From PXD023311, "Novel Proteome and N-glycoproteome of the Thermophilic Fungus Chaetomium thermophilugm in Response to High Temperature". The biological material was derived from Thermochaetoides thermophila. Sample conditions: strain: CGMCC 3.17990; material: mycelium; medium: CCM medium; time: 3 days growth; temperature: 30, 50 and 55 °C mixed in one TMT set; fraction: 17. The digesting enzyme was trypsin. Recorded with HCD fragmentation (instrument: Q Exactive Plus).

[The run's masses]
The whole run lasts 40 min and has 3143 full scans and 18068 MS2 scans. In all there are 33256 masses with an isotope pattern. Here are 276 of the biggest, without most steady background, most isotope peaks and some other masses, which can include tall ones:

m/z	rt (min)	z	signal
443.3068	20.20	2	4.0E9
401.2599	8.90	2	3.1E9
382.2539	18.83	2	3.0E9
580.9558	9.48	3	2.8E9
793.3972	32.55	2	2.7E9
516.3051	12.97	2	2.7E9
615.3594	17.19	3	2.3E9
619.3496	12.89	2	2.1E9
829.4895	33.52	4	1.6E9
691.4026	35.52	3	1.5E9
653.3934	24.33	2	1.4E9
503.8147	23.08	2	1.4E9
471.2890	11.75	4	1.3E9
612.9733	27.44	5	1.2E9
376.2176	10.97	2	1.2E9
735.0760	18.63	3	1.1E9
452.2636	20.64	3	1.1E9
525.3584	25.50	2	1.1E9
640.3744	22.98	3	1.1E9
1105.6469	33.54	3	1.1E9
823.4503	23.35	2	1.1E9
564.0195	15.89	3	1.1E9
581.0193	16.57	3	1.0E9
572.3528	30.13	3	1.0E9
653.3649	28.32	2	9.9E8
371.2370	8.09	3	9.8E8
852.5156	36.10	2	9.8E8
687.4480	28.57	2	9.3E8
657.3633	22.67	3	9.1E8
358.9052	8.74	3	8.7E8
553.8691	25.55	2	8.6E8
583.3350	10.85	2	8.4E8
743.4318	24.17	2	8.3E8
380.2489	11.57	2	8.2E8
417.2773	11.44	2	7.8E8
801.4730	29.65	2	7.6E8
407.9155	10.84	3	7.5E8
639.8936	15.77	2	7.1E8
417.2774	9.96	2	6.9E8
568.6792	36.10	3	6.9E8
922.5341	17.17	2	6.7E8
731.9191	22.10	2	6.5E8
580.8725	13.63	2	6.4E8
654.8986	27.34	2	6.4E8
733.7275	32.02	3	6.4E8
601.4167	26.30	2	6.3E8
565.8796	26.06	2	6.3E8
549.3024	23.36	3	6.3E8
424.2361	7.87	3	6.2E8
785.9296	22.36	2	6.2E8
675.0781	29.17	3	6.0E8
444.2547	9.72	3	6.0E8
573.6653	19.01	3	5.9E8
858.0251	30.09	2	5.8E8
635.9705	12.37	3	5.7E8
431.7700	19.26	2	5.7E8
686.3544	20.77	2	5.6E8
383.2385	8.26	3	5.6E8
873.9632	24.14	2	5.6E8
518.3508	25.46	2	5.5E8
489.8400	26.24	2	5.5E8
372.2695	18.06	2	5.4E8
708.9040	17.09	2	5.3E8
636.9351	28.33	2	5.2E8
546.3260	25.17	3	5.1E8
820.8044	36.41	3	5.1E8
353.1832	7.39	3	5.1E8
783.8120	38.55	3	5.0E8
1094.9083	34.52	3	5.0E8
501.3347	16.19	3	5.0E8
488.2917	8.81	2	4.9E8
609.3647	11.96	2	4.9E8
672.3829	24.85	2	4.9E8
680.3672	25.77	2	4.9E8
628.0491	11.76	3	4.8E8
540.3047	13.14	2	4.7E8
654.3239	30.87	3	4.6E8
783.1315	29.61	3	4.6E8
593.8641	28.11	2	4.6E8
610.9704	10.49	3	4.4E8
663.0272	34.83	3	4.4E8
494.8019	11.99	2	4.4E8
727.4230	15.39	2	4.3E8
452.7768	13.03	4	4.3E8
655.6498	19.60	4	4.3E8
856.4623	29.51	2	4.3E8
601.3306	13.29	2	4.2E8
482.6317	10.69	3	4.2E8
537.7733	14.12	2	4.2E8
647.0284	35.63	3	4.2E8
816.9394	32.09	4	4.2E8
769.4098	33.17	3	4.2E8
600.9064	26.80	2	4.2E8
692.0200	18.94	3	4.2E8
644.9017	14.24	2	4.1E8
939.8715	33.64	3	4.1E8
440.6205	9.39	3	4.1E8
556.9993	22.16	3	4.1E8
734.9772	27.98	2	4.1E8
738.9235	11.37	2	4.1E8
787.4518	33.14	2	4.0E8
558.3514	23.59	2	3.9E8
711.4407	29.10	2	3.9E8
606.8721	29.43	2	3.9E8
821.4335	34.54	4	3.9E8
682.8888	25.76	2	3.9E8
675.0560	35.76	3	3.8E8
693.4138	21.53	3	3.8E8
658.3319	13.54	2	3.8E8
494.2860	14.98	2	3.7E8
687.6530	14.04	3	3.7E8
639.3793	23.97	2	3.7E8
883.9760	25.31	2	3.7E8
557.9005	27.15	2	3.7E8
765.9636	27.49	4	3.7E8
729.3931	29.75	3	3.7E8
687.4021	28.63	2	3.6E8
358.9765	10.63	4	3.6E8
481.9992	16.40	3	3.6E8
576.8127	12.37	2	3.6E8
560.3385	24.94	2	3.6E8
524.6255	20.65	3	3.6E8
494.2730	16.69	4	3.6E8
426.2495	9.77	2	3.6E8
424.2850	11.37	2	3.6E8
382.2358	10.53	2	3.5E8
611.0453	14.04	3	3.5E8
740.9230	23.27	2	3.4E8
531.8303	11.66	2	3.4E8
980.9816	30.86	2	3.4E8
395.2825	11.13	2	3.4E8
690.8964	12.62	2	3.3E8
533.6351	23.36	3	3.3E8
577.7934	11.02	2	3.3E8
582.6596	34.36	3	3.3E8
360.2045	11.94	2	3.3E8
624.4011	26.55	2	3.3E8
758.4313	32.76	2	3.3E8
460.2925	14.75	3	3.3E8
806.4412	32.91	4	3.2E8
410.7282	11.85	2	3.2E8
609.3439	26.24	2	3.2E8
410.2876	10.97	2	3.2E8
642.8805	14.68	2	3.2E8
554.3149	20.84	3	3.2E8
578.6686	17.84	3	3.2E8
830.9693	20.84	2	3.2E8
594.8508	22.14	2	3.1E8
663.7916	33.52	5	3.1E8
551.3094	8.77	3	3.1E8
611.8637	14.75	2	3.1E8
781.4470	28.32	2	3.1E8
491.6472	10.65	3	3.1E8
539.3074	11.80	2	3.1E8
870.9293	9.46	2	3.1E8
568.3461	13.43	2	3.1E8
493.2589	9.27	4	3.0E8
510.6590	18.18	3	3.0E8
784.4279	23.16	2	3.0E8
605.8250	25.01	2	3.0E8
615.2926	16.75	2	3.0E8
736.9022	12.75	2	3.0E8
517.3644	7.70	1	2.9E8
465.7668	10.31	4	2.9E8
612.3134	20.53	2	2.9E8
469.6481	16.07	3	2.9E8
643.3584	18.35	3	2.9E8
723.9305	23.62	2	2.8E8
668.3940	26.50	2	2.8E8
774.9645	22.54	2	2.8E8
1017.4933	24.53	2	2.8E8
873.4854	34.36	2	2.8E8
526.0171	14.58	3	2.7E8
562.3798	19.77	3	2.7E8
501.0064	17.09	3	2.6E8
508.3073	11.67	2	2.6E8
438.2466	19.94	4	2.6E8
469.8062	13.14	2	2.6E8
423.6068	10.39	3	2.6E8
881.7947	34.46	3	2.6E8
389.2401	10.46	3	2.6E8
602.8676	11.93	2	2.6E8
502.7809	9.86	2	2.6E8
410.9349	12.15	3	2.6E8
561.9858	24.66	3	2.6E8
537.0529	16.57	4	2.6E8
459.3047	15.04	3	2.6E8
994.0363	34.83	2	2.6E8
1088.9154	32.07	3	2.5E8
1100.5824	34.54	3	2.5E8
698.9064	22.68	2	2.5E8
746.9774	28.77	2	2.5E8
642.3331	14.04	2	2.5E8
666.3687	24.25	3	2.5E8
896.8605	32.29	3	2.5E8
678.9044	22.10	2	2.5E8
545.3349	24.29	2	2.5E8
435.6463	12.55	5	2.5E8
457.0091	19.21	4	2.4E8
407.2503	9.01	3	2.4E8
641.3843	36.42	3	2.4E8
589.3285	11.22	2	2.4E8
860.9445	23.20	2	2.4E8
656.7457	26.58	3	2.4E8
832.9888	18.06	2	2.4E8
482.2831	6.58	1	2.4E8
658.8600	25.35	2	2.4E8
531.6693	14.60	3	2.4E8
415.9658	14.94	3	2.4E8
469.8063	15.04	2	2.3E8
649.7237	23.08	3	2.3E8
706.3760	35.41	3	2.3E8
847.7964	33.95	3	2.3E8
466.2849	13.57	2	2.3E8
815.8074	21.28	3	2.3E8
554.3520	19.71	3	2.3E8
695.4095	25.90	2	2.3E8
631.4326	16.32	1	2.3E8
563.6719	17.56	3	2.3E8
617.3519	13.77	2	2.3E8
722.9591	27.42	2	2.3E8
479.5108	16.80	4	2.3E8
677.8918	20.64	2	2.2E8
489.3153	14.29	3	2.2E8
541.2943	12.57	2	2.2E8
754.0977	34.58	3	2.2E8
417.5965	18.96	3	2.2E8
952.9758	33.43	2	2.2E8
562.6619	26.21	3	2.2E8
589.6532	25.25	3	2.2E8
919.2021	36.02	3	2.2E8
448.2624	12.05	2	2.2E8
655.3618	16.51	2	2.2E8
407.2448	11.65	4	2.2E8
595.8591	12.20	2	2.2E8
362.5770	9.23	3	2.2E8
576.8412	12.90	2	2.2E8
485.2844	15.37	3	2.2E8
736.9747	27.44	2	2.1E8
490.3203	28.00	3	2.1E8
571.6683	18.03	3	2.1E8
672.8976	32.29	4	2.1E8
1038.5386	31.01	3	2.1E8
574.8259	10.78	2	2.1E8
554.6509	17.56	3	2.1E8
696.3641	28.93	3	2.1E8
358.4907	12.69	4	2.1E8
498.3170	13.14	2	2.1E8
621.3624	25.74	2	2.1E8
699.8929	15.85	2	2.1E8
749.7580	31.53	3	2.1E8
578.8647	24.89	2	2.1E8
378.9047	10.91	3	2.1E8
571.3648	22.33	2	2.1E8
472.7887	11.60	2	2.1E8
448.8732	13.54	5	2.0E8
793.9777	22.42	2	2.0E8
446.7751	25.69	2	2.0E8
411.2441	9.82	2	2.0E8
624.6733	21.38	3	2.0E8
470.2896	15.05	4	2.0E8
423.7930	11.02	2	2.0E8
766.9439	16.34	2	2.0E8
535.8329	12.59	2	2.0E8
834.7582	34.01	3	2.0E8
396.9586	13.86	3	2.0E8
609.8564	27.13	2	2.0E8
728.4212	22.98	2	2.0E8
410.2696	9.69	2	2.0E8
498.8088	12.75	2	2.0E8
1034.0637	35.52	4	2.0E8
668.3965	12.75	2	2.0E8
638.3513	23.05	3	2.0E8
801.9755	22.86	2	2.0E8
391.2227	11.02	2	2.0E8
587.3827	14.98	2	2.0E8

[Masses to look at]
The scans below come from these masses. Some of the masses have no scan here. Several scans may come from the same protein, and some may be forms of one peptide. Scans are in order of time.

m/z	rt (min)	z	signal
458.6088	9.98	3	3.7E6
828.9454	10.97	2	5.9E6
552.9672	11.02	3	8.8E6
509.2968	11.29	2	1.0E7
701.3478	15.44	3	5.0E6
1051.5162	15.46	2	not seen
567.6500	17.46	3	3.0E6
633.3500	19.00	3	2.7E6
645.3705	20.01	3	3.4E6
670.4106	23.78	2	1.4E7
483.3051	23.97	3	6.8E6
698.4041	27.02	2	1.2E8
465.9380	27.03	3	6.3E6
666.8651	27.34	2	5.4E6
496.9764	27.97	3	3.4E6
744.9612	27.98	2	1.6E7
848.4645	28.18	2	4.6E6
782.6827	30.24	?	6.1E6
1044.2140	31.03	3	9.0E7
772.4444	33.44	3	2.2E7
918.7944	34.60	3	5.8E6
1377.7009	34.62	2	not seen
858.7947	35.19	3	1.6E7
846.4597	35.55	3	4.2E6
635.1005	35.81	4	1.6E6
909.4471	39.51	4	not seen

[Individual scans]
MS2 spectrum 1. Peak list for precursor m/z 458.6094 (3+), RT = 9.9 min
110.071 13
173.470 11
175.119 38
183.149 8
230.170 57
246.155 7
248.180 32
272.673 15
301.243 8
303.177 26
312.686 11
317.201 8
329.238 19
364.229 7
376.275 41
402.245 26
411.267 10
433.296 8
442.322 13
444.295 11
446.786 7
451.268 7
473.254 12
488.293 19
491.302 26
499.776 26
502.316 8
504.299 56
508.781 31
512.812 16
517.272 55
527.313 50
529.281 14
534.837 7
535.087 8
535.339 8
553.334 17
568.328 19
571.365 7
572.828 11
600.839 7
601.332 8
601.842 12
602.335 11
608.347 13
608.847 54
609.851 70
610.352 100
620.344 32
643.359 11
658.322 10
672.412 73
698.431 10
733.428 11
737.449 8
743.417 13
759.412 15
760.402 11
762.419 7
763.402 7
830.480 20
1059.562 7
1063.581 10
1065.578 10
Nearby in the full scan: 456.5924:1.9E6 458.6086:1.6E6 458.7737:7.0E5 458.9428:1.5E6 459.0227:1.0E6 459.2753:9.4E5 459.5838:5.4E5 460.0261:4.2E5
Best hit: [TMT6plex]-GTRPLEDK[TMT6plex]
ID confidence: 0.99
Peaks accounted for:
376.275,y1
491.302,y2
246.155,y2++
620.344,y3
733.428,y4
830.480,y5
272.673,b3++
499.776,b7++
602.335,y3-H2O
527.313,b3-NH3
312.686,b4-NH3++
737.449,b5-NH3
230.170,cleaved tag

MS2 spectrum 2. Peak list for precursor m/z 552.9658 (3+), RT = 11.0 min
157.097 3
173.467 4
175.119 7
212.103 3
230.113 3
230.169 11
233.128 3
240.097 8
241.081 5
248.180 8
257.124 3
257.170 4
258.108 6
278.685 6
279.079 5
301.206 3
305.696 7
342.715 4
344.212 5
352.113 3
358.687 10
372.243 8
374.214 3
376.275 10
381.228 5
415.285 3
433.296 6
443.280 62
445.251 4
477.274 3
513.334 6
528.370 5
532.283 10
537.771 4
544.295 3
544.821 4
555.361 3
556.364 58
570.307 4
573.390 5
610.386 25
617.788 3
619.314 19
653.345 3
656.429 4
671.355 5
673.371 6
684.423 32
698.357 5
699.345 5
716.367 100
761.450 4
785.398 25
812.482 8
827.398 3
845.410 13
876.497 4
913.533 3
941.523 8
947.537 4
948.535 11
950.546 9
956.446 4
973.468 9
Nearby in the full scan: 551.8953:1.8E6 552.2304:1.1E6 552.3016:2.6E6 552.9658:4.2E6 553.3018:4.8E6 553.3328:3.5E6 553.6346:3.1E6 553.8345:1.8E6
Best hit: [TMT6plex]-AAALQQEPSSAAQR
ID confidence: 0.99
Peaks accounted for:
175.119,y1
374.214,y3
445.251,y4
532.283,y5
619.314,y6
716.367,y7
358.687,y7++
845.410,y8
973.468,y9
301.206,b1
372.243,b2
443.280,b3
556.364,b4
684.423,b5
812.482,b6
941.523,b7
698.357,y7-H2O
699.345,y7-NH3
827.398,y8-H2O
956.446,y9-NH3
415.285,a3
528.370,a4
656.429,a5
913.533,a7
212.103,internal SAA-H2O
230.113,internal SAA
240.097,internal QE-H2O
257.124,internal QQ
258.108,internal QE
230.169,cleaved tag
Likely interfering peptide: [TMT6plex]-NPETNPYPHK[TMT6plex] (3+), giving y1 376.275, y2 513.334, b3 570.307, y3 610.386, b4 671.355, b5 785.398

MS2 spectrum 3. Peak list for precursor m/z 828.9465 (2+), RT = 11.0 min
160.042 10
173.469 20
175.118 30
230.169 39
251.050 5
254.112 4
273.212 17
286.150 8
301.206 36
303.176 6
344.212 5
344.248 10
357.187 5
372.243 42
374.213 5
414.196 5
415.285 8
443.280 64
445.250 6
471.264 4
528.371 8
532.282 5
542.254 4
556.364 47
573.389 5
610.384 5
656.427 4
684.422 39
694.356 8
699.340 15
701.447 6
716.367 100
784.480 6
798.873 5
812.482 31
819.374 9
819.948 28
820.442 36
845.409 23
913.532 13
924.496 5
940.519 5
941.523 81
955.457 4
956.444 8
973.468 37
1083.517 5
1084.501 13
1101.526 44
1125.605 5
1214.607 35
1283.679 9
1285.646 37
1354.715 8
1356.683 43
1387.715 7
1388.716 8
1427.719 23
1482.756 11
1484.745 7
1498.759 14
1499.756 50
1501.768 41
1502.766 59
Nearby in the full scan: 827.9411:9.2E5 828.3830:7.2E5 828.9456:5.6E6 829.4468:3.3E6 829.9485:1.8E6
Same neutral mass as scan 2, in a different charge state and at about the same time. Shared peaks include that scan's b7, y1, y3, y4, y5, y7, y8 and y9.
Best hit: [TMT6plex]-AAALQQEPSSAAQR
ID confidence: 0.99
Peaks accounted for:
175.118,y1
303.176,y2
374.213,y3
445.250,y4
532.282,y5
716.367,y7
845.409,y8
973.468,y9
1101.526,y10
1214.607,y11
1285.646,y12
1356.683,y13
301.206,b1
372.243,b2
443.280,b3
556.364,b4
684.422,b5
812.482,b6
941.523,b7
1125.605,b9
1283.679,b11
1354.715,b12
286.150,y2-NH3
357.187,y3-NH3
699.340,y7-NH3
955.457,y9-H2O
956.444,y9-NH3
1083.517,y10-H2O
1084.501,y10-NH3
924.496,b7-NH3
273.212,a1
344.248,a2
415.285,a3
528.371,a4
656.427,a5
784.480,a6
913.532,a7
414.196,internal PSSAA
542.254,internal PSSAAQ
230.169,cleaved tag

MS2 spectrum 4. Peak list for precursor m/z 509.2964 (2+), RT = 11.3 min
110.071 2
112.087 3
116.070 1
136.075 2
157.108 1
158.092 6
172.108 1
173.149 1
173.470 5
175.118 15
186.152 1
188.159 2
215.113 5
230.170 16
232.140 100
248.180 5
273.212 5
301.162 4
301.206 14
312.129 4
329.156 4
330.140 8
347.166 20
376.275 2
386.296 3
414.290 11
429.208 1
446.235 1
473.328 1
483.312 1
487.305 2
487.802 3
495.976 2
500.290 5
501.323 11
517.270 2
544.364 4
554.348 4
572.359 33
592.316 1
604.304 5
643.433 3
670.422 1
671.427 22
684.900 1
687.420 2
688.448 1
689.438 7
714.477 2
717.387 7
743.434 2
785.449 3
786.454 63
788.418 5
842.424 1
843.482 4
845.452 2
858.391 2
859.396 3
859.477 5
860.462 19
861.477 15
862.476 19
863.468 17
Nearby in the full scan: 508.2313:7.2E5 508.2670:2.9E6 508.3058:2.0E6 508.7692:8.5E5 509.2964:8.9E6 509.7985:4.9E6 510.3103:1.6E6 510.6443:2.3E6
Best hit: [TMT6plex]-AISAVN[Deamidated]GR
ID confidence: 0.99
Peaks accounted for:
175.118,y1
232.140,y2
347.166,y3
446.235,y4
517.270,y5
604.304,y6
717.387,y7
301.206,b1
414.290,b2
501.323,b3
572.359,b4
671.427,b5
786.454,b6
843.482,b7
157.108,y1-H2O
158.092,y1-NH3
215.113,y2-NH3
329.156,y3-H2O
330.140,y3-NH3
429.208,y4-NH3
483.312,b3-H2O
554.348,b4-H2O
273.212,a1
386.296,a2
473.328,a3
544.364,a4
643.433,a5
500.290,p-H2O++
112.087,Imm-R-NH3
230.170,cleaved tag

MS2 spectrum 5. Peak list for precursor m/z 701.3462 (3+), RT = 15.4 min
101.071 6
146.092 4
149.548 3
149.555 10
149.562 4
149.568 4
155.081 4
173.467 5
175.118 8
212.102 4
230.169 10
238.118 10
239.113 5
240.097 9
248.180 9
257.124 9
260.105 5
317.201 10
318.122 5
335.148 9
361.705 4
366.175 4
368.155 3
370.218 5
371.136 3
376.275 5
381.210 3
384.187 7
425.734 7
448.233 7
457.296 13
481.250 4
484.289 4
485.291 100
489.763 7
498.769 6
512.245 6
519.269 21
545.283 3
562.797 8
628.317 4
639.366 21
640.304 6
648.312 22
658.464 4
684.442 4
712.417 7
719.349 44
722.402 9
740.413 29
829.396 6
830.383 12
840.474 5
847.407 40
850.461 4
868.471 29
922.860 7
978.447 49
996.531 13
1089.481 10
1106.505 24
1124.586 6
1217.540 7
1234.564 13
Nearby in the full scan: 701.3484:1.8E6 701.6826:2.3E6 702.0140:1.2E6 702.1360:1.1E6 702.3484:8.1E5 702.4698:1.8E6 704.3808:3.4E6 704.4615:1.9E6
Best hit: [TMT6plex]-SPAPGTQQQMQAEALC[Carbamidomethyl]R
ID confidence: 0.99
Peaks accounted for:
175.118,y1
335.148,y2
448.233,y3
519.269,y4
648.312,y5
719.349,y6
847.407,y7
978.447,y8
1106.505,y9
1234.564,y10
317.201,b1
485.291,b3
639.366,b5
740.413,b6
868.471,b7
996.531,b8
1124.586,b9
318.122,y2-NH3
829.396,y7-H2O
830.383,y7-NH3
1089.481,y9-NH3
1217.540,y10-NH3
722.402,b6-H2O
850.461,b7-H2O
457.296,a3
712.417,a6
840.474,a7
155.081,internal PG
257.124,internal QQ
260.105,internal QM
384.187,internal PGTQ
512.245,internal PGTQQ
640.304,internal PGTQQQ
101.071,Imm-Q
230.169,cleaved tag

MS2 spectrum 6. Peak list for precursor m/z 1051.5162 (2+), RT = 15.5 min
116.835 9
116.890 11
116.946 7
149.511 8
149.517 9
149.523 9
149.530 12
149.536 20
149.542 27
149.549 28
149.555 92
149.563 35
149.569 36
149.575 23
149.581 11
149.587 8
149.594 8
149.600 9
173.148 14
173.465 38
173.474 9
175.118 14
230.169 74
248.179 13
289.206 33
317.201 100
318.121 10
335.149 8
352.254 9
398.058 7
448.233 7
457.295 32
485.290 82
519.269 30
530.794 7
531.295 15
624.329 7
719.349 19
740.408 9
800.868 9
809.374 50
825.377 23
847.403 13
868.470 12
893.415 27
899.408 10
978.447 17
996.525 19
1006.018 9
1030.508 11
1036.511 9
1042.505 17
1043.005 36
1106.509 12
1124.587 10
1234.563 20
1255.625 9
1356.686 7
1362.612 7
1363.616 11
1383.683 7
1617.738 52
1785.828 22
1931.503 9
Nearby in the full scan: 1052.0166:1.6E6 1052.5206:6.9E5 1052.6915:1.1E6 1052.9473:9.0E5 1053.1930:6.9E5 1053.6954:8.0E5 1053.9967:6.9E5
Same neutral mass as scan 5, in a different charge state and at about the same time. The peaks in common include scan 5's y2, y3, y4, y6, y7, y8, y9 and y10.
Best hit: [TMT6plex]-SPAPGTQQQMQAEALC[Carbamidomethyl]R
ID confidence: 0.99
Peaks accounted for:
175.118,y1
335.149,y2
448.233,y3
519.269,y4
719.349,y6
847.403,y7
978.447,y8
1106.509,y9
1234.563,y10
1362.612,y11
1617.738,y14
809.374,y14++
1785.828,y16
893.415,y16++
317.201,b1
485.290,b3
740.408,b6
868.470,b7
996.525,b8
1124.587,b9
1255.625,b10
1383.683,b11
318.121,y2-NH3
800.868,y14-NH3++
289.206,a1
457.295,a3
1042.505,p-H2O++
1043.005,p-NH3++
230.169,cleaved tag
1363.616,y11 M+1

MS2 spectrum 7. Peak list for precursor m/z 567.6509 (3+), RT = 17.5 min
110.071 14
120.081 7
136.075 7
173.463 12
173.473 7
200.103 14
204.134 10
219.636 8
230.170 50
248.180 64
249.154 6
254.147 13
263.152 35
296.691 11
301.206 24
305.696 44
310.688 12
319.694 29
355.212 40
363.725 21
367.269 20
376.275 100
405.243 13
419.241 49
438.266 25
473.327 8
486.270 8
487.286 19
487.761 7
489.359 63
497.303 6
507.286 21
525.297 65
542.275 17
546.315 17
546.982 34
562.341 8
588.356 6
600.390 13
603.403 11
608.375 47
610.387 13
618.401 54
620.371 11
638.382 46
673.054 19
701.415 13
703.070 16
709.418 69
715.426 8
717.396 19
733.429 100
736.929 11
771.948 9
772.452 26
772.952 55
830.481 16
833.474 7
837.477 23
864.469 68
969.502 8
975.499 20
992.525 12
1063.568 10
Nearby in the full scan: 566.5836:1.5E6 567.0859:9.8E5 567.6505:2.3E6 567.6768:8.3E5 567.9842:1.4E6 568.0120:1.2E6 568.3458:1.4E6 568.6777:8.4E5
Best hit: [TMT6plex]-AHSIAQMDELK[TMT6plex]
ID confidence: 0.99
Peaks accounted for:
376.275,y1
489.359,y2
618.401,y3
733.429,y4
864.469,y5
992.525,y6
1063.568,y7
301.206,b1
438.266,b2
219.636,b2++
525.297,b3
263.152,b3++
638.382,b4
319.694,b4++
709.418,b5
355.212,b5++
837.477,b6
419.241,b6++
542.275,b8++
600.390,y3-H2O
975.499,y6-NH3
487.761,y6-H2O++
507.286,b3-H2O
254.147,b3-H2O++
620.371,b4-H2O
310.688,b4-H2O++
497.303,a3
610.387,a4
200.103,internal AQ
110.071,Imm-H
230.170,cleaved tag

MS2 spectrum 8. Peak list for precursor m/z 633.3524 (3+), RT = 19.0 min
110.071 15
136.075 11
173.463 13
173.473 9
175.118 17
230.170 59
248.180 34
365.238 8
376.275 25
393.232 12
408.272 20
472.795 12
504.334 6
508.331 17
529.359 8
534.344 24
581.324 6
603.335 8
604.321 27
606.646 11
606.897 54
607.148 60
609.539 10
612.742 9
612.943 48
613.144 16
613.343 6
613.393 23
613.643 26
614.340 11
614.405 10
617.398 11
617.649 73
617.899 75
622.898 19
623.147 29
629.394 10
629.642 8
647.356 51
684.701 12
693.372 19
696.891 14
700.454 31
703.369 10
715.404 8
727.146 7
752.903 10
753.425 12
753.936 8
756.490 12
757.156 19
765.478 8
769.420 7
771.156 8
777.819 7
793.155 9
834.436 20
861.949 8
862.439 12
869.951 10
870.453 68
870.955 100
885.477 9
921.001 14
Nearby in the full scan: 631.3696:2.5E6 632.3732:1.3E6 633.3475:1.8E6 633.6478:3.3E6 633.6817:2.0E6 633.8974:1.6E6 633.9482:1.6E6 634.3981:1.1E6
Best hit: [TMT6plex]-YVAEK[TMT6plex]EDVLC[Carbamidomethyl]GR picked at isotope +1
ID confidence: 0.40
Peaks accounted for:
175.118,y1
604.321,y5
603.335,y8++
703.369,y10++
752.903,y11++
393.232,b1
647.356,b7++
696.891,b8++
753.425,b9++
861.949,b11++
581.324,b6-NH3++
365.238,a1
136.075,Imm-Y
230.170,cleaved tag

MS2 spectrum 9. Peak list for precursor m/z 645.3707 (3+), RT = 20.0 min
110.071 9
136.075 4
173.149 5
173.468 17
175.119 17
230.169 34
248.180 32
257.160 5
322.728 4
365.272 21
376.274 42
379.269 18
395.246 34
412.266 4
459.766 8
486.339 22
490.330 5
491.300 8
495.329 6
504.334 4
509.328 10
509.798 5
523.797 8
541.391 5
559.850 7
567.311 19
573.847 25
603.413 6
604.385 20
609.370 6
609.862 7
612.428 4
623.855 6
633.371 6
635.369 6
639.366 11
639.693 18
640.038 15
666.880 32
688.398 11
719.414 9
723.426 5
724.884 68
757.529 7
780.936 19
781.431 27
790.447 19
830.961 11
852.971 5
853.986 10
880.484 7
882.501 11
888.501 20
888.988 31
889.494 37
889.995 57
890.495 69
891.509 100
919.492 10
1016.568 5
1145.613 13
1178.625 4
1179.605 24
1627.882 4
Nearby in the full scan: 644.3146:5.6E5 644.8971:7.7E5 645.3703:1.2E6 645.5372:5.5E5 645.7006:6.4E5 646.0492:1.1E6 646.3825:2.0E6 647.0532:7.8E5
Best hit: [TMT6plex]-K[TMT6plex]SDEQSLSDLVVR
ID confidence: 0.99
Peaks accounted for:
175.119,y1
486.339,y4
688.398,y6
1016.568,y9
1145.613,y10
395.246,b3++
459.766,b4++
523.797,b5++
567.311,b6++
623.855,b7++
724.884,b9++
781.431,b10++
830.961,b11++
880.484,b12++
257.160,y2-NH3
639.366,p-H2O+++
639.693,p-NH3+++
230.169,cleaved tag
Likely interfering peptide: [TMT6plex]-GK[TMT6plex]IPYEADLDK[TMT6plex] (3+), giving y1 376.274, y2 491.300, y3 604.385, y4 719.414, b3 757.529, y5 790.447, y6 919.492, y8 1179.605

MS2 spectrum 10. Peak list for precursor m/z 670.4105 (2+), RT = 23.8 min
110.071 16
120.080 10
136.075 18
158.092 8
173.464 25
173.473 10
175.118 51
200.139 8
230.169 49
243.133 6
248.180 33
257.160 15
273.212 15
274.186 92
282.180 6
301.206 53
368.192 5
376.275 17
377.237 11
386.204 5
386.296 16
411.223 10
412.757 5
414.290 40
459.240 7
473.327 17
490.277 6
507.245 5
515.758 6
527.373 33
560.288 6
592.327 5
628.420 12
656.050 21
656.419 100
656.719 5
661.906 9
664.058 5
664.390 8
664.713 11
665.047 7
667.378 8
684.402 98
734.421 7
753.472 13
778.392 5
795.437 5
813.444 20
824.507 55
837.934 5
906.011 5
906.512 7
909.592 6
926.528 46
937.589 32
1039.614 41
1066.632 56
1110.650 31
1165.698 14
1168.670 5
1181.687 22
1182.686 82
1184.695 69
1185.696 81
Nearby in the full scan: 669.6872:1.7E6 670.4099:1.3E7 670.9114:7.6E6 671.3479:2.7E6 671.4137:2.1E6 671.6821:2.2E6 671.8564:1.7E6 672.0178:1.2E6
Best hit: [TMT6plex]-AILEPAIEVR
ID confidence: 0.99
Peaks accounted for:
175.118,y1
274.186,y2
684.402,y6
813.444,y7
926.528,y8
1039.614,y9
301.206,b1
414.290,b2
527.373,b3
656.419,b4
753.472,b5
824.507,b6
937.589,b7
1066.632,b8
1165.698,b9
158.092,y1-NH3
257.160,y2-NH3
386.204,y3-NH3
667.378,y6-NH3
795.437,y7-H2O
273.212,a1
386.296,a2
628.420,a4
909.592,a7
243.133,internal LE
282.180,internal PAI
411.223,internal LEPA
230.169,cleaved tag

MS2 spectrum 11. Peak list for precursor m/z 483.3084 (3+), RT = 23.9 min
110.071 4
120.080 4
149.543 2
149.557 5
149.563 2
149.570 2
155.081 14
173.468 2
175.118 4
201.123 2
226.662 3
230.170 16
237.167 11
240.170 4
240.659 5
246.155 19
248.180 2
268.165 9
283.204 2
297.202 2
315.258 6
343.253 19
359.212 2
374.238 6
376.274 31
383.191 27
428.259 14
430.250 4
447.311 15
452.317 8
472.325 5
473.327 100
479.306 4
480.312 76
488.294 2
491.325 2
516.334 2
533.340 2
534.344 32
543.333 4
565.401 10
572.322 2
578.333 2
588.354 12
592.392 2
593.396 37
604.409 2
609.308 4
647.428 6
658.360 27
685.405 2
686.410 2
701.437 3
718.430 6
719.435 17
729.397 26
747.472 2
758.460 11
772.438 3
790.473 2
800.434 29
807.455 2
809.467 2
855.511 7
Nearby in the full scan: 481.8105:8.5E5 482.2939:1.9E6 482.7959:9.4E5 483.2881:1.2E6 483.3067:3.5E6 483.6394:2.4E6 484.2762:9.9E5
Best hit: [TMT6plex]-IHIPGLDPK[TMT6plex]
ID confidence: 0.90
Peaks accounted for:
376.274,y1
473.327,y2
237.167,y2++
588.354,y3
701.437,y4
758.460,y5
855.511,y6
428.259,y6++
343.253,b1
480.312,b2
240.659,b2++
593.396,b3
297.202,b3++
747.472,b5
374.238,b5++
488.294,b7++
315.258,a1
452.317,a2
565.401,a3
155.081,internal PG
268.165,internal IPG
383.191,internal PGLD
110.071,Imm-H
230.170,cleaved tag
Likely interfering peptide: [TMT6plex]-EAIDAALSAK[TMT6plex] (3+), giving b2 430.250, y2 447.311, y3 534.344, b3 543.333, y4 647.428, b4 658.360, b5 729.397, b6 800.434

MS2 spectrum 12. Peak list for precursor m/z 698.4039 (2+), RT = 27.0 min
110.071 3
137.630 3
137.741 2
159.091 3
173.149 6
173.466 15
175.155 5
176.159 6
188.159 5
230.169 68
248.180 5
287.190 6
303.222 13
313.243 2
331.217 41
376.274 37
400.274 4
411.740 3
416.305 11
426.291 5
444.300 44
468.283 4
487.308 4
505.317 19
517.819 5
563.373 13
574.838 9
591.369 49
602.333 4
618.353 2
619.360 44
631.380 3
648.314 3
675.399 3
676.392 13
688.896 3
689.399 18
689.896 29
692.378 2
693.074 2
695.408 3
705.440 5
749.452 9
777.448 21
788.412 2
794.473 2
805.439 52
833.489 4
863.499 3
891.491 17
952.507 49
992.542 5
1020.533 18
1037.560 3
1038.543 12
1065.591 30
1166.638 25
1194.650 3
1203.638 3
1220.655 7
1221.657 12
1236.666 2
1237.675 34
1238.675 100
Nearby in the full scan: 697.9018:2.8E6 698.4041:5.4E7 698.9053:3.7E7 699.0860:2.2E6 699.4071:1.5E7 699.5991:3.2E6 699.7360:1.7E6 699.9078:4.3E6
Best hit: [TMT6plex]-TLFWNEK[TMT6plex]
ID confidence: 0.99
Peaks accounted for:
376.274,y1
505.317,y2
619.360,y3
805.439,y4
952.507,y5
1065.591,y6
331.217,b1
444.300,b2
591.369,b3
777.448,b4
891.491,b5
1020.533,b6
487.308,y2-H2O
602.333,y3-NH3
788.412,y4-NH3
426.291,b2-H2O
303.222,a1
416.305,a2
563.373,a3
749.452,a4
863.499,a5
992.542,a6
689.399,p-H2O++
689.896,p-NH3++
159.091,Imm-W
230.169,cleaved tag

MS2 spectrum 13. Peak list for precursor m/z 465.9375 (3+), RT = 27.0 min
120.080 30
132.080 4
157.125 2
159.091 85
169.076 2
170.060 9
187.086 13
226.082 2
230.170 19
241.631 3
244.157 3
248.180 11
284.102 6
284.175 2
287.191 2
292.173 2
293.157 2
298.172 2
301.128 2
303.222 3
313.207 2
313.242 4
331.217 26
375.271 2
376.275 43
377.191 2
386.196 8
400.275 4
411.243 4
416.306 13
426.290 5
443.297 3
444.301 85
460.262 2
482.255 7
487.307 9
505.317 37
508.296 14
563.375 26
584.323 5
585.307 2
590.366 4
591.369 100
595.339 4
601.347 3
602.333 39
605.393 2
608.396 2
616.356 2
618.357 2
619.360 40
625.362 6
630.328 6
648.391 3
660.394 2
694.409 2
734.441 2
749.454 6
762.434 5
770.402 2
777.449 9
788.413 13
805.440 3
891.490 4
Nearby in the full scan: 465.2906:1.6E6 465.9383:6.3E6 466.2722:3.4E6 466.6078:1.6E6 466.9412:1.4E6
The same neutral mass as scan 12, in a different charge state and at about the same time. The peaks in common include that scan's b2, b3, b4, b5, y1, y2, y3 and y4.
Best hit: [TMT6plex]-TLFWNEK[TMT6plex]
ID confidence: 0.99
Peaks accounted for:
376.275,y1
505.317,y2
619.360,y3
805.440,y4
331.217,b1
444.301,b2
591.369,b3
777.449,b4
891.490,b5
487.307,y2-H2O
244.157,y2-H2O++
601.347,y3-H2O
602.333,y3-NH3
788.413,y4-NH3
426.290,b2-H2O
303.222,a1
416.306,a2
563.375,a3
749.454,a4
460.262,p-NH3+++
301.128,internal WN
120.080,Imm-F
159.091,Imm-W
230.170,cleaved tag

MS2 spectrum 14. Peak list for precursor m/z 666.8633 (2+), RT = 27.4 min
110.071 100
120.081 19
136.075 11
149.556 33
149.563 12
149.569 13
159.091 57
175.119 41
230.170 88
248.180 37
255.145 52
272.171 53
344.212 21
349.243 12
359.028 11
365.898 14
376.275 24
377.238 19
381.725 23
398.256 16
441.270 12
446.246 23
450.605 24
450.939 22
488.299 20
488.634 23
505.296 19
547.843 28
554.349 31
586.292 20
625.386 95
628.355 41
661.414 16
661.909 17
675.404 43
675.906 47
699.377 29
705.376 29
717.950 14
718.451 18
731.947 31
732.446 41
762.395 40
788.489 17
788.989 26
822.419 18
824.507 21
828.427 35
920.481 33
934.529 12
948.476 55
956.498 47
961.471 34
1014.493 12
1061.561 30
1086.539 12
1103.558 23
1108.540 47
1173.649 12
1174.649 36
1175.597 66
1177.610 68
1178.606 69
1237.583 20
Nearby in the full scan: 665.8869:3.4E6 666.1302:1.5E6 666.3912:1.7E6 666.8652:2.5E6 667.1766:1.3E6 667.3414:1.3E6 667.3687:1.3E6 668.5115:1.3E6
Best hit: [TMT6plex]-FQAEGWLPR
ID confidence: 0.99
Peaks accounted for:
175.119,y1
272.171,y2
628.355,y5
828.427,y7
956.498,y8
377.238,b1
505.296,b2
705.376,b4
762.395,b5
948.476,b6
1061.561,b7
255.145,y2-NH3
349.243,a1
920.481,a6
120.081,Imm-F
159.091,Imm-W
230.170,cleaved tag

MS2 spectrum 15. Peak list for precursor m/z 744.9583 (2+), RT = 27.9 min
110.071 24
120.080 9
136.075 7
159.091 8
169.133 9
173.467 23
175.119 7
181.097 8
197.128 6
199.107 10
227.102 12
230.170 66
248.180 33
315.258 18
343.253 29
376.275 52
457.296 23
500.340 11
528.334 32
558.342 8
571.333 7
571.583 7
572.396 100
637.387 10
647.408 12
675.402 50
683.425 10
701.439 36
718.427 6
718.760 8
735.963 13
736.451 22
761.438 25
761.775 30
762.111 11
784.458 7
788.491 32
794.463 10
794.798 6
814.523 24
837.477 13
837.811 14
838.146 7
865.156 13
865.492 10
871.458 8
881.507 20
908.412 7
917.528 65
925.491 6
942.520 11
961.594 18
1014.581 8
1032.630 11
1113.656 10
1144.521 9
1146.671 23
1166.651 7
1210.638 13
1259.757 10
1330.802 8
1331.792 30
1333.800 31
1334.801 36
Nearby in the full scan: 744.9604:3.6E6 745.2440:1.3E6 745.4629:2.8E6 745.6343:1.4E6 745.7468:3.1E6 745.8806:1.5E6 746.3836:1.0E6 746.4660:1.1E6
Best hit: [TMT6plex]-LNAFIEPVK[TMT6plex]
ID confidence: 0.99
Peaks accounted for:
376.275,y1
572.396,y3
701.439,y4
814.523,y5
961.594,y6
1032.630,y7
1146.671,y8
343.253,b1
457.296,b2
528.334,b3
675.402,b4
788.491,b5
917.528,b6
1014.581,b7
1113.656,b8
683.425,y4-H2O
315.258,a1
500.340,a3
647.408,a4
735.963,p-H2O++
736.451,p-NH3++
169.133,internal PV-CO
197.128,internal PV
199.107,internal EP-CO
227.102,internal EP
120.080,Imm-F
230.170,cleaved tag

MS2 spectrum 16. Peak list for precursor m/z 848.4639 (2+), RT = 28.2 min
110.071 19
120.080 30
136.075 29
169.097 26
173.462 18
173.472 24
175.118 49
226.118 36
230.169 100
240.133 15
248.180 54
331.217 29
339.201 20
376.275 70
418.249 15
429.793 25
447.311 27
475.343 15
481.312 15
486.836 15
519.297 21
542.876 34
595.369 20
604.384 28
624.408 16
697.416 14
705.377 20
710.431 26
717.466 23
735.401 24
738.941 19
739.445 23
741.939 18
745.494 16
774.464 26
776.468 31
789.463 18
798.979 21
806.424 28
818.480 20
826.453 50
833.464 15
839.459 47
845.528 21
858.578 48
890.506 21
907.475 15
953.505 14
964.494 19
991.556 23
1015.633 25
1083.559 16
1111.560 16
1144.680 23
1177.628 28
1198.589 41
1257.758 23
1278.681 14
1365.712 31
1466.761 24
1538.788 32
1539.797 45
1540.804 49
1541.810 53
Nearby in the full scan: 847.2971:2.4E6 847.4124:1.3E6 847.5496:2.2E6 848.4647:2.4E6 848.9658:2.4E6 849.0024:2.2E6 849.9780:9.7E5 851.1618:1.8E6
Best hit: [TMT6plex]-TSTWTTGFSPIIR
ID confidence: 0.99
Peaks accounted for:
175.118,y1
789.463,y7
890.506,y8
991.556,y9
1177.628,y10
1278.681,y11
1365.712,y12
331.217,b1
418.249,b2
519.297,b3
705.377,b4
806.424,b5
907.475,b6
964.494,b7
1111.560,b8
1198.589,b9
481.312,y4-NH3
1083.559,a8
839.459,p-H2O++
120.080,Imm-F
230.169,cleaved tag

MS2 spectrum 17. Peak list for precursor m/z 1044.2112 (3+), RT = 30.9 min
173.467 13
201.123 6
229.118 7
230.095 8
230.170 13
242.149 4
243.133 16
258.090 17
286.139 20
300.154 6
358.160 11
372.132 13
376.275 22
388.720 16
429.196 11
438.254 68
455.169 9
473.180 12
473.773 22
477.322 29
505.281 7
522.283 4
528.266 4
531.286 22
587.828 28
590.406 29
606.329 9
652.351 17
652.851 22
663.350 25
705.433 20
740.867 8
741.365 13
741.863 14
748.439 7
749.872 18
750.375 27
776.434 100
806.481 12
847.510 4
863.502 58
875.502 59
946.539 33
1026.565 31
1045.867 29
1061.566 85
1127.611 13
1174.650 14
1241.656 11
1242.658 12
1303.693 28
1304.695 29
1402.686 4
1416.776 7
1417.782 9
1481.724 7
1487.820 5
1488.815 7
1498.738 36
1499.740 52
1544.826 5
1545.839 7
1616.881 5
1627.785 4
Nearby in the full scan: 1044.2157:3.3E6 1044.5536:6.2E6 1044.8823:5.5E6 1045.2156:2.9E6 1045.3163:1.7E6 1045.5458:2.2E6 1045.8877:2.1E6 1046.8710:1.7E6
Best hit: unassigned

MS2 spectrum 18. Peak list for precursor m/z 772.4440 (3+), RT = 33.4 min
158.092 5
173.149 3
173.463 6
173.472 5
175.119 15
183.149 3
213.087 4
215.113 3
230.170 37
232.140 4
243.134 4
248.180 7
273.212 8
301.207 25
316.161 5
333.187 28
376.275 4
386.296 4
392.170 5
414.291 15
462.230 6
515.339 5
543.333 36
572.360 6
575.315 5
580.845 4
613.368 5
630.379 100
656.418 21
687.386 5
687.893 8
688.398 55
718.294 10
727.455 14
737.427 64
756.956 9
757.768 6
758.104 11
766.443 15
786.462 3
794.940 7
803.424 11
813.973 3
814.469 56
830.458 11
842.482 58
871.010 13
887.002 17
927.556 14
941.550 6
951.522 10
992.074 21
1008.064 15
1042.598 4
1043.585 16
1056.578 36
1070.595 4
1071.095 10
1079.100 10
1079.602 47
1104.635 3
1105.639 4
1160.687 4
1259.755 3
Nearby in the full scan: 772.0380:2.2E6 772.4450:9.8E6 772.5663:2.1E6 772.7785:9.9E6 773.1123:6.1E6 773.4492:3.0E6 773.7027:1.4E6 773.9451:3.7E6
Best hit: [TMT6plex]-ALELADVDVK[TMT6plex]DLLETGR
ID confidence: 0.99
Peaks accounted for:
175.119,y1
232.140,y2
333.187,y3
462.230,y4
575.315,y5
688.398,y6
803.424,y7
1160.687,y8
580.845,y8++
1259.755,y9
630.379,y9++
687.893,y10++
737.427,y11++
794.940,y12++
830.458,y13++
887.002,y14++
951.522,y15++
1008.064,y16++
301.207,b1
414.291,b2
543.333,b3
656.418,b4
727.455,b5
842.482,b6
941.550,b7
1056.578,b8
756.956,b10++
814.469,b11++
871.010,b12++
927.556,b13++
992.074,b14++
1042.598,b15++
158.092,y1-NH3
215.113,y2-NH3
316.161,y3-NH3
273.212,a1
386.296,a2
515.339,a3
766.443,p-H2O+++
243.134,internal LE
572.360,internal DVK[TMT6plex]
687.386,internal DVK[TMT6plex]D
230.170,cleaved tag

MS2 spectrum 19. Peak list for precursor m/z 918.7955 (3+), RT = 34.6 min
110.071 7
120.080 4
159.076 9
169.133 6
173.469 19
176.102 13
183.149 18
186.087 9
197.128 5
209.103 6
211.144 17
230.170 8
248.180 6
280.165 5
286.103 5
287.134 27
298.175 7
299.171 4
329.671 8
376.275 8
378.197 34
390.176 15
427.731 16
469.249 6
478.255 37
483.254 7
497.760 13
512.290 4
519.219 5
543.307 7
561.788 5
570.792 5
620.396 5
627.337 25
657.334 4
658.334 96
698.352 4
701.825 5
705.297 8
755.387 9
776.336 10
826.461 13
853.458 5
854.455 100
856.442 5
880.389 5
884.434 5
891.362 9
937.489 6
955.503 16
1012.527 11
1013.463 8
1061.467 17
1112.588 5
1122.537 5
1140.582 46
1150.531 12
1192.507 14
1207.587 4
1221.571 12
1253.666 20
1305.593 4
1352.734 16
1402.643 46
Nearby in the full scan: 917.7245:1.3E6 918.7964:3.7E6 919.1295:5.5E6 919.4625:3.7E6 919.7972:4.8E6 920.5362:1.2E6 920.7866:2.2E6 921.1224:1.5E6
Best hit: [TMT6plex]-ANQDPVTGQLVPLMGIDAWEHAY
ID confidence: 0.99
Peaks accounted for:
390.176,y3
519.219,y4
705.297,y5
776.336,y6
891.362,y7
1061.467,y9
1192.507,y10
1305.593,y11
1402.643,y12
701.825,y12++
543.307,b3
658.334,b4
755.387,b5
854.455,b6
955.503,b7
1012.527,b8
1140.582,b9
1253.666,b10
1352.734,b11
937.489,b7-H2O
826.461,a6
1112.588,a9
159.076,internal TG
169.133,internal PV-CO
183.149,internal PL-CO
186.087,internal GQ
197.128,internal PV
209.103,internal HA
211.144,internal PL
280.165,internal PVT-H2O
287.134,internal TGQ
298.175,internal PVT
299.171,internal GQL
483.254,internal PVTGQ
512.290,internal PLMGI
110.071,Imm-H
230.170,cleaved tag

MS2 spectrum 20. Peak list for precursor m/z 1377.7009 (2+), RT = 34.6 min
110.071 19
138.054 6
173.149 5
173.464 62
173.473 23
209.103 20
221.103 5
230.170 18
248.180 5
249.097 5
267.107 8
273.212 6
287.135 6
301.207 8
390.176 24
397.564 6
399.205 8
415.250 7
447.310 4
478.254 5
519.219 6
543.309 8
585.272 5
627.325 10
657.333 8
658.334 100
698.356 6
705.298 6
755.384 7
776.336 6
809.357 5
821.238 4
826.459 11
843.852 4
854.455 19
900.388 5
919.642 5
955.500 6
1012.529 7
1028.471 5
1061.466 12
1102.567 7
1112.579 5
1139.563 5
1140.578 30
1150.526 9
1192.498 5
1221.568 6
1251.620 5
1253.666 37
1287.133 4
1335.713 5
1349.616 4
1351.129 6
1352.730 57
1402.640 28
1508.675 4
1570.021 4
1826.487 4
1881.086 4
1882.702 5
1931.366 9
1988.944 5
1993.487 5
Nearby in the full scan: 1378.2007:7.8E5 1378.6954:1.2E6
Same neutral mass as scan 19, at another charge and at about the same time. Shared peaks include scan 19's b11, y3, y4, y5, y6, y9, y10 and y12.
Best hit: [TMT6plex]-ANQDPVTGQLVPLMGIDAWEHAY
ID confidence: 0.90
Peaks accounted for:
390.176,y3
519.219,y4
705.298,y5
776.336,y6
1061.466,y9
1192.498,y10
1402.640,y12
301.207,b1
415.250,b2
543.309,b3
658.334,b4
755.384,b5
854.455,b6
955.500,b7
1012.529,b8
1140.578,b9
1253.666,b10
1352.730,b11
1251.620,b21++
1335.713,b11-NH3
273.212,a1
826.459,a6
1112.579,a9
209.103,internal HA
249.097,internal EH-H2O
267.107,internal EH
287.135,internal TGQ
399.205,internal PLMG
110.071,Imm-H
230.170,cleaved tag

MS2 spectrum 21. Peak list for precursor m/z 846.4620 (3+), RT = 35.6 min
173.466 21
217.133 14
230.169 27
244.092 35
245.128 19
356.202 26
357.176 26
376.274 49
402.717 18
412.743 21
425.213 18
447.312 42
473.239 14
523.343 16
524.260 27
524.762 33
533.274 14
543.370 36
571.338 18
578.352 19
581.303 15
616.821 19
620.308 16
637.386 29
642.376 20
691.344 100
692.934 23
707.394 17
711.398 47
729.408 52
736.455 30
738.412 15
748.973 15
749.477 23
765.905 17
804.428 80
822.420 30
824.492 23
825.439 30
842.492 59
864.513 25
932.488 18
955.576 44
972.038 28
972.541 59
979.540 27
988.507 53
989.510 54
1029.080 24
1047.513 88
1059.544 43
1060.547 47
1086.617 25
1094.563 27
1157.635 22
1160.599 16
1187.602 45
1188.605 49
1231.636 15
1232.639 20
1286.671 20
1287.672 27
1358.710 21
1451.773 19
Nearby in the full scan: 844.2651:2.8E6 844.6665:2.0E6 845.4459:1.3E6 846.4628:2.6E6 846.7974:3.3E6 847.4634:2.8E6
Best hit: [TMT6plex]-AAGAAASLIMPFLDN[Deamidated]QVNFK[TMT6plex]
ID confidence: 0.98
Peaks accounted for:
376.274,y1
523.343,y2
637.386,y3
736.455,y4
864.513,y5
979.540,y6
1094.563,y7
1451.773,y10
571.338,b5
642.376,b6
729.408,b7
842.492,b8
955.576,b9
1086.617,b10
711.398,b7-H2O
473.239,internal PFLD
230.169,cleaved tag

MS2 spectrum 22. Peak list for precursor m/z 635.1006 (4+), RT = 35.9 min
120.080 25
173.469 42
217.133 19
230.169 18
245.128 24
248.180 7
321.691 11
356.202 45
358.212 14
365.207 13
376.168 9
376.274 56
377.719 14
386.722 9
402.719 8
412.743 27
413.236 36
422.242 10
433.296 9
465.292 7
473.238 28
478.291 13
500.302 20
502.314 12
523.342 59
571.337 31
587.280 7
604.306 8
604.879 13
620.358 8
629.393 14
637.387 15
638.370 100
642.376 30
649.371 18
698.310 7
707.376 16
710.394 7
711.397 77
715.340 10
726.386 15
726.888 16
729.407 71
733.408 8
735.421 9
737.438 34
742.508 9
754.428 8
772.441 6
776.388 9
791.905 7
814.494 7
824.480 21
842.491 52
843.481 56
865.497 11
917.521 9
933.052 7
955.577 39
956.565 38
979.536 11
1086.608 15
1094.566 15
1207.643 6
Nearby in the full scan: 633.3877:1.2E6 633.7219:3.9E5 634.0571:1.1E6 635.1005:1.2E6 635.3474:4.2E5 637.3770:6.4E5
The same neutral mass as scan 21, at another charge and at about the same time. A modification may sit on another residue here, which would move the fragments between the two sites. The peaks in common include that scan's b7, b8, b9, b10, y1, y2, y6 and y7.
Best hit: [TMT6plex]-AAGAAASLIMPFLDNQVN[Deamidated]FK[TMT6plex]
ID confidence: 0.95
Peaks accounted for:
376.274,y1
523.342,y2
638.370,y3
737.438,y4
865.497,y5
979.536,y6
1094.566,y7
1207.643,y8
726.386,y10++
791.905,y11++
500.302,b4
571.337,b5
642.376,b6
729.407,b7
842.491,b8
955.577,b9
1086.608,b10
620.358,y3-H2O
711.397,b7-H2O
824.480,b8-H2O
814.494,a8
217.133,internal PF-CO
245.128,internal PF
358.212,internal LIM
376.168,internal MPF
473.238,internal PFLD
587.280,internal PFLDN
715.340,internal PFLDNQ
120.080,Imm-F
230.169,cleaved tag
726.888,y10++ M+1

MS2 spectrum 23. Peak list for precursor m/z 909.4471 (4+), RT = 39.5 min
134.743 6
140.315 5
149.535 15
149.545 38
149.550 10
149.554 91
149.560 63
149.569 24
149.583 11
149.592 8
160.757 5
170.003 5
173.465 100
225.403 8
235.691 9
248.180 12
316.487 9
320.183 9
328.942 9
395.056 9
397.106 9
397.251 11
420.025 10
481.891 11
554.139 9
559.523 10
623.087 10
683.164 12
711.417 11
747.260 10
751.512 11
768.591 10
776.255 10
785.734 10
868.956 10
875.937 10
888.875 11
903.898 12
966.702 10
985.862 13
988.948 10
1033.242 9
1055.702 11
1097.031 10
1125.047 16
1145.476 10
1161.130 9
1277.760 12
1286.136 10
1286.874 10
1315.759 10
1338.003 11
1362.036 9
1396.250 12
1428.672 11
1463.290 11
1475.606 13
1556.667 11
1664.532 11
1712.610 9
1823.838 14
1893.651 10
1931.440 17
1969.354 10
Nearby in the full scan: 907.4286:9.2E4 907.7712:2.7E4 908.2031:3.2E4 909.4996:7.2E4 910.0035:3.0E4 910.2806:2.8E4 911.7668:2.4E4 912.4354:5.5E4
Best hit: no peptide assigned

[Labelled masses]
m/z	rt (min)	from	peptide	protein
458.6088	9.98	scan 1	[TMT6plex]-GTRPLEDK[TMT6plex]	U3 small nucleolar ribonucleoprotein protein lcp5-like protein (G0S7Z2)
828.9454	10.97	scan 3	[TMT6plex]-AAALQQEPSSAAQR	Serine-threonine protein kinase-like protein (G0SFP5)
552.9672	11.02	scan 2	[TMT6plex]-AAALQQEPSSAAQR	Serine-threonine protein kinase-like protein (G0SFP5)
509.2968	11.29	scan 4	[TMT6plex]-AISAVN[Deamidated]GR	Importin N-terminal domain-containing protein (G0SB02)
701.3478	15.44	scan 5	[TMT6plex]-SPAPGTQQQMQAEALC[Carbamidomethyl]R	Serine-threonine protein kinase-like protein (G0SFP5)
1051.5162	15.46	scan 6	[TMT6plex]-SPAPGTQQQMQAEALC[Carbamidomethyl]R	Serine-threonine protein kinase-like protein (G0SFP5)
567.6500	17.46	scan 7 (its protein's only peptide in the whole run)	[TMT6plex]-AHSIAQMDELK[TMT6plex]	ATP dependent RNA helicase (Dob1)-like protein (G0RZ64) (rests on one peptide)
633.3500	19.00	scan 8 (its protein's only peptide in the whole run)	[TMT6plex]-YVAEK[TMT6plex]EDVLC[Carbamidomethyl]GR picked at isotope +1 (only a guess)	Isoleucine--tRNA ligase, mitochondrial (G0SHX4), if the peptide is right (rests on one peptide)
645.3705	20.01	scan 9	[TMT6plex]-K[TMT6plex]SDEQSLSDLVVR	U3 small nucleolar ribonucleoprotein protein lcp5-like protein (G0S7Z2)
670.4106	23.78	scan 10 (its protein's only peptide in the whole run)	[TMT6plex]-AILEPAIEVR	Inosine triphosphate pyrophosphatase (G0S7G4) (rests on one peptide)
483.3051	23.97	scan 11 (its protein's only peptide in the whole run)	[TMT6plex]-IHIPGLDPK[TMT6plex]	6-phosphofructo-2-kinase/fructose-2, 6-bisphosphatase-like protein (G0S7S1) (rests on one peptide)
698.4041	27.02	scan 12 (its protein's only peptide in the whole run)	[TMT6plex]-TLFWNEK[TMT6plex]	Cytochrome c oxidase subunit 13, mitochondrial (G0S103) (rests on one peptide)
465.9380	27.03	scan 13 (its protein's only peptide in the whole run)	[TMT6plex]-TLFWNEK[TMT6plex]	Cytochrome c oxidase subunit 13, mitochondrial (G0S103) (rests on one peptide)
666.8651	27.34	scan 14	[TMT6plex]-FQAEGWLPR	Importin N-terminal domain-containing protein (G0SB02)
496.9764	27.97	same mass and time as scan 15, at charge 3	[TMT6plex]-LNAFIEPVK[TMT6plex]	Importin N-terminal domain-containing protein (G0SB02)
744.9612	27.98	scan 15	[TMT6plex]-LNAFIEPVK[TMT6plex]	Importin N-terminal domain-containing protein (G0SB02)
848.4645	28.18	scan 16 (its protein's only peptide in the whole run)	[TMT6plex]-TSTWTTGFSPIIR	Isoleucine--tRNA ligase, mitochondrial (G0SHX4) (rests on one peptide)
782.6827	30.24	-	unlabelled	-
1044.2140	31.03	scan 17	unlabelled	-
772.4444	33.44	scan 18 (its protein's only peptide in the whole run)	[TMT6plex]-ALELADVDVK[TMT6plex]DLLETGR	Large ribosomal subunit protein uL4m (G0S7V1) (rests on one peptide)
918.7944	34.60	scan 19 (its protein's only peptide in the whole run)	[TMT6plex]-ANQDPVTGQLVPLMGIDAWEHAY	Superoxide dismutase (G0S339) (rests on one peptide)
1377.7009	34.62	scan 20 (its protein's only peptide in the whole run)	[TMT6plex]-ANQDPVTGQLVPLMGIDAWEHAY	Superoxide dismutase (G0S339) (rests on one peptide)
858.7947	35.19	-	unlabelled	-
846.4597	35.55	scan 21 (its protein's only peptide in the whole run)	[TMT6plex]-AAGAAASLIMPFLDN[Deamidated]QVNFK[TMT6plex]	Putative proteasome protein (G0S0J7) (rests on one peptide)
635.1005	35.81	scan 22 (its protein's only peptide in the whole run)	[TMT6plex]-AAGAAASLIMPFLDNQVN[Deamidated]FK[TMT6plex]	Putative proteasome protein (G0S0J7) (rests on one peptide)
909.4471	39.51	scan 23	unlabelled	-

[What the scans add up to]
- Scans 1 and 9: 2 peptides of U3 small nucleolar ribonucleoprotein protein lcp5-like protein (CTHT_0037520, G0S7Z2, Chaetomium thermophilum). These scans cover residues 75-87 and 99-106 of its 381 residues.
- Scans 2, 3, 5 and 6: 2 peptides of Serine-threonine protein kinase-like protein (CTHT_0071600, G0SFP5, Chaetomium thermophilum). These scans cover residues 157-170 and 784-800 of its 1016 residues.
- Scans 4, 14 and 15: 3 peptides of Importin N-terminal domain-containing protein (CTHT_0048410, G0SB02, Chaetomium thermophilum). These scans cover residues 219-227, 267-274 and 698-706 of its 1283 residues.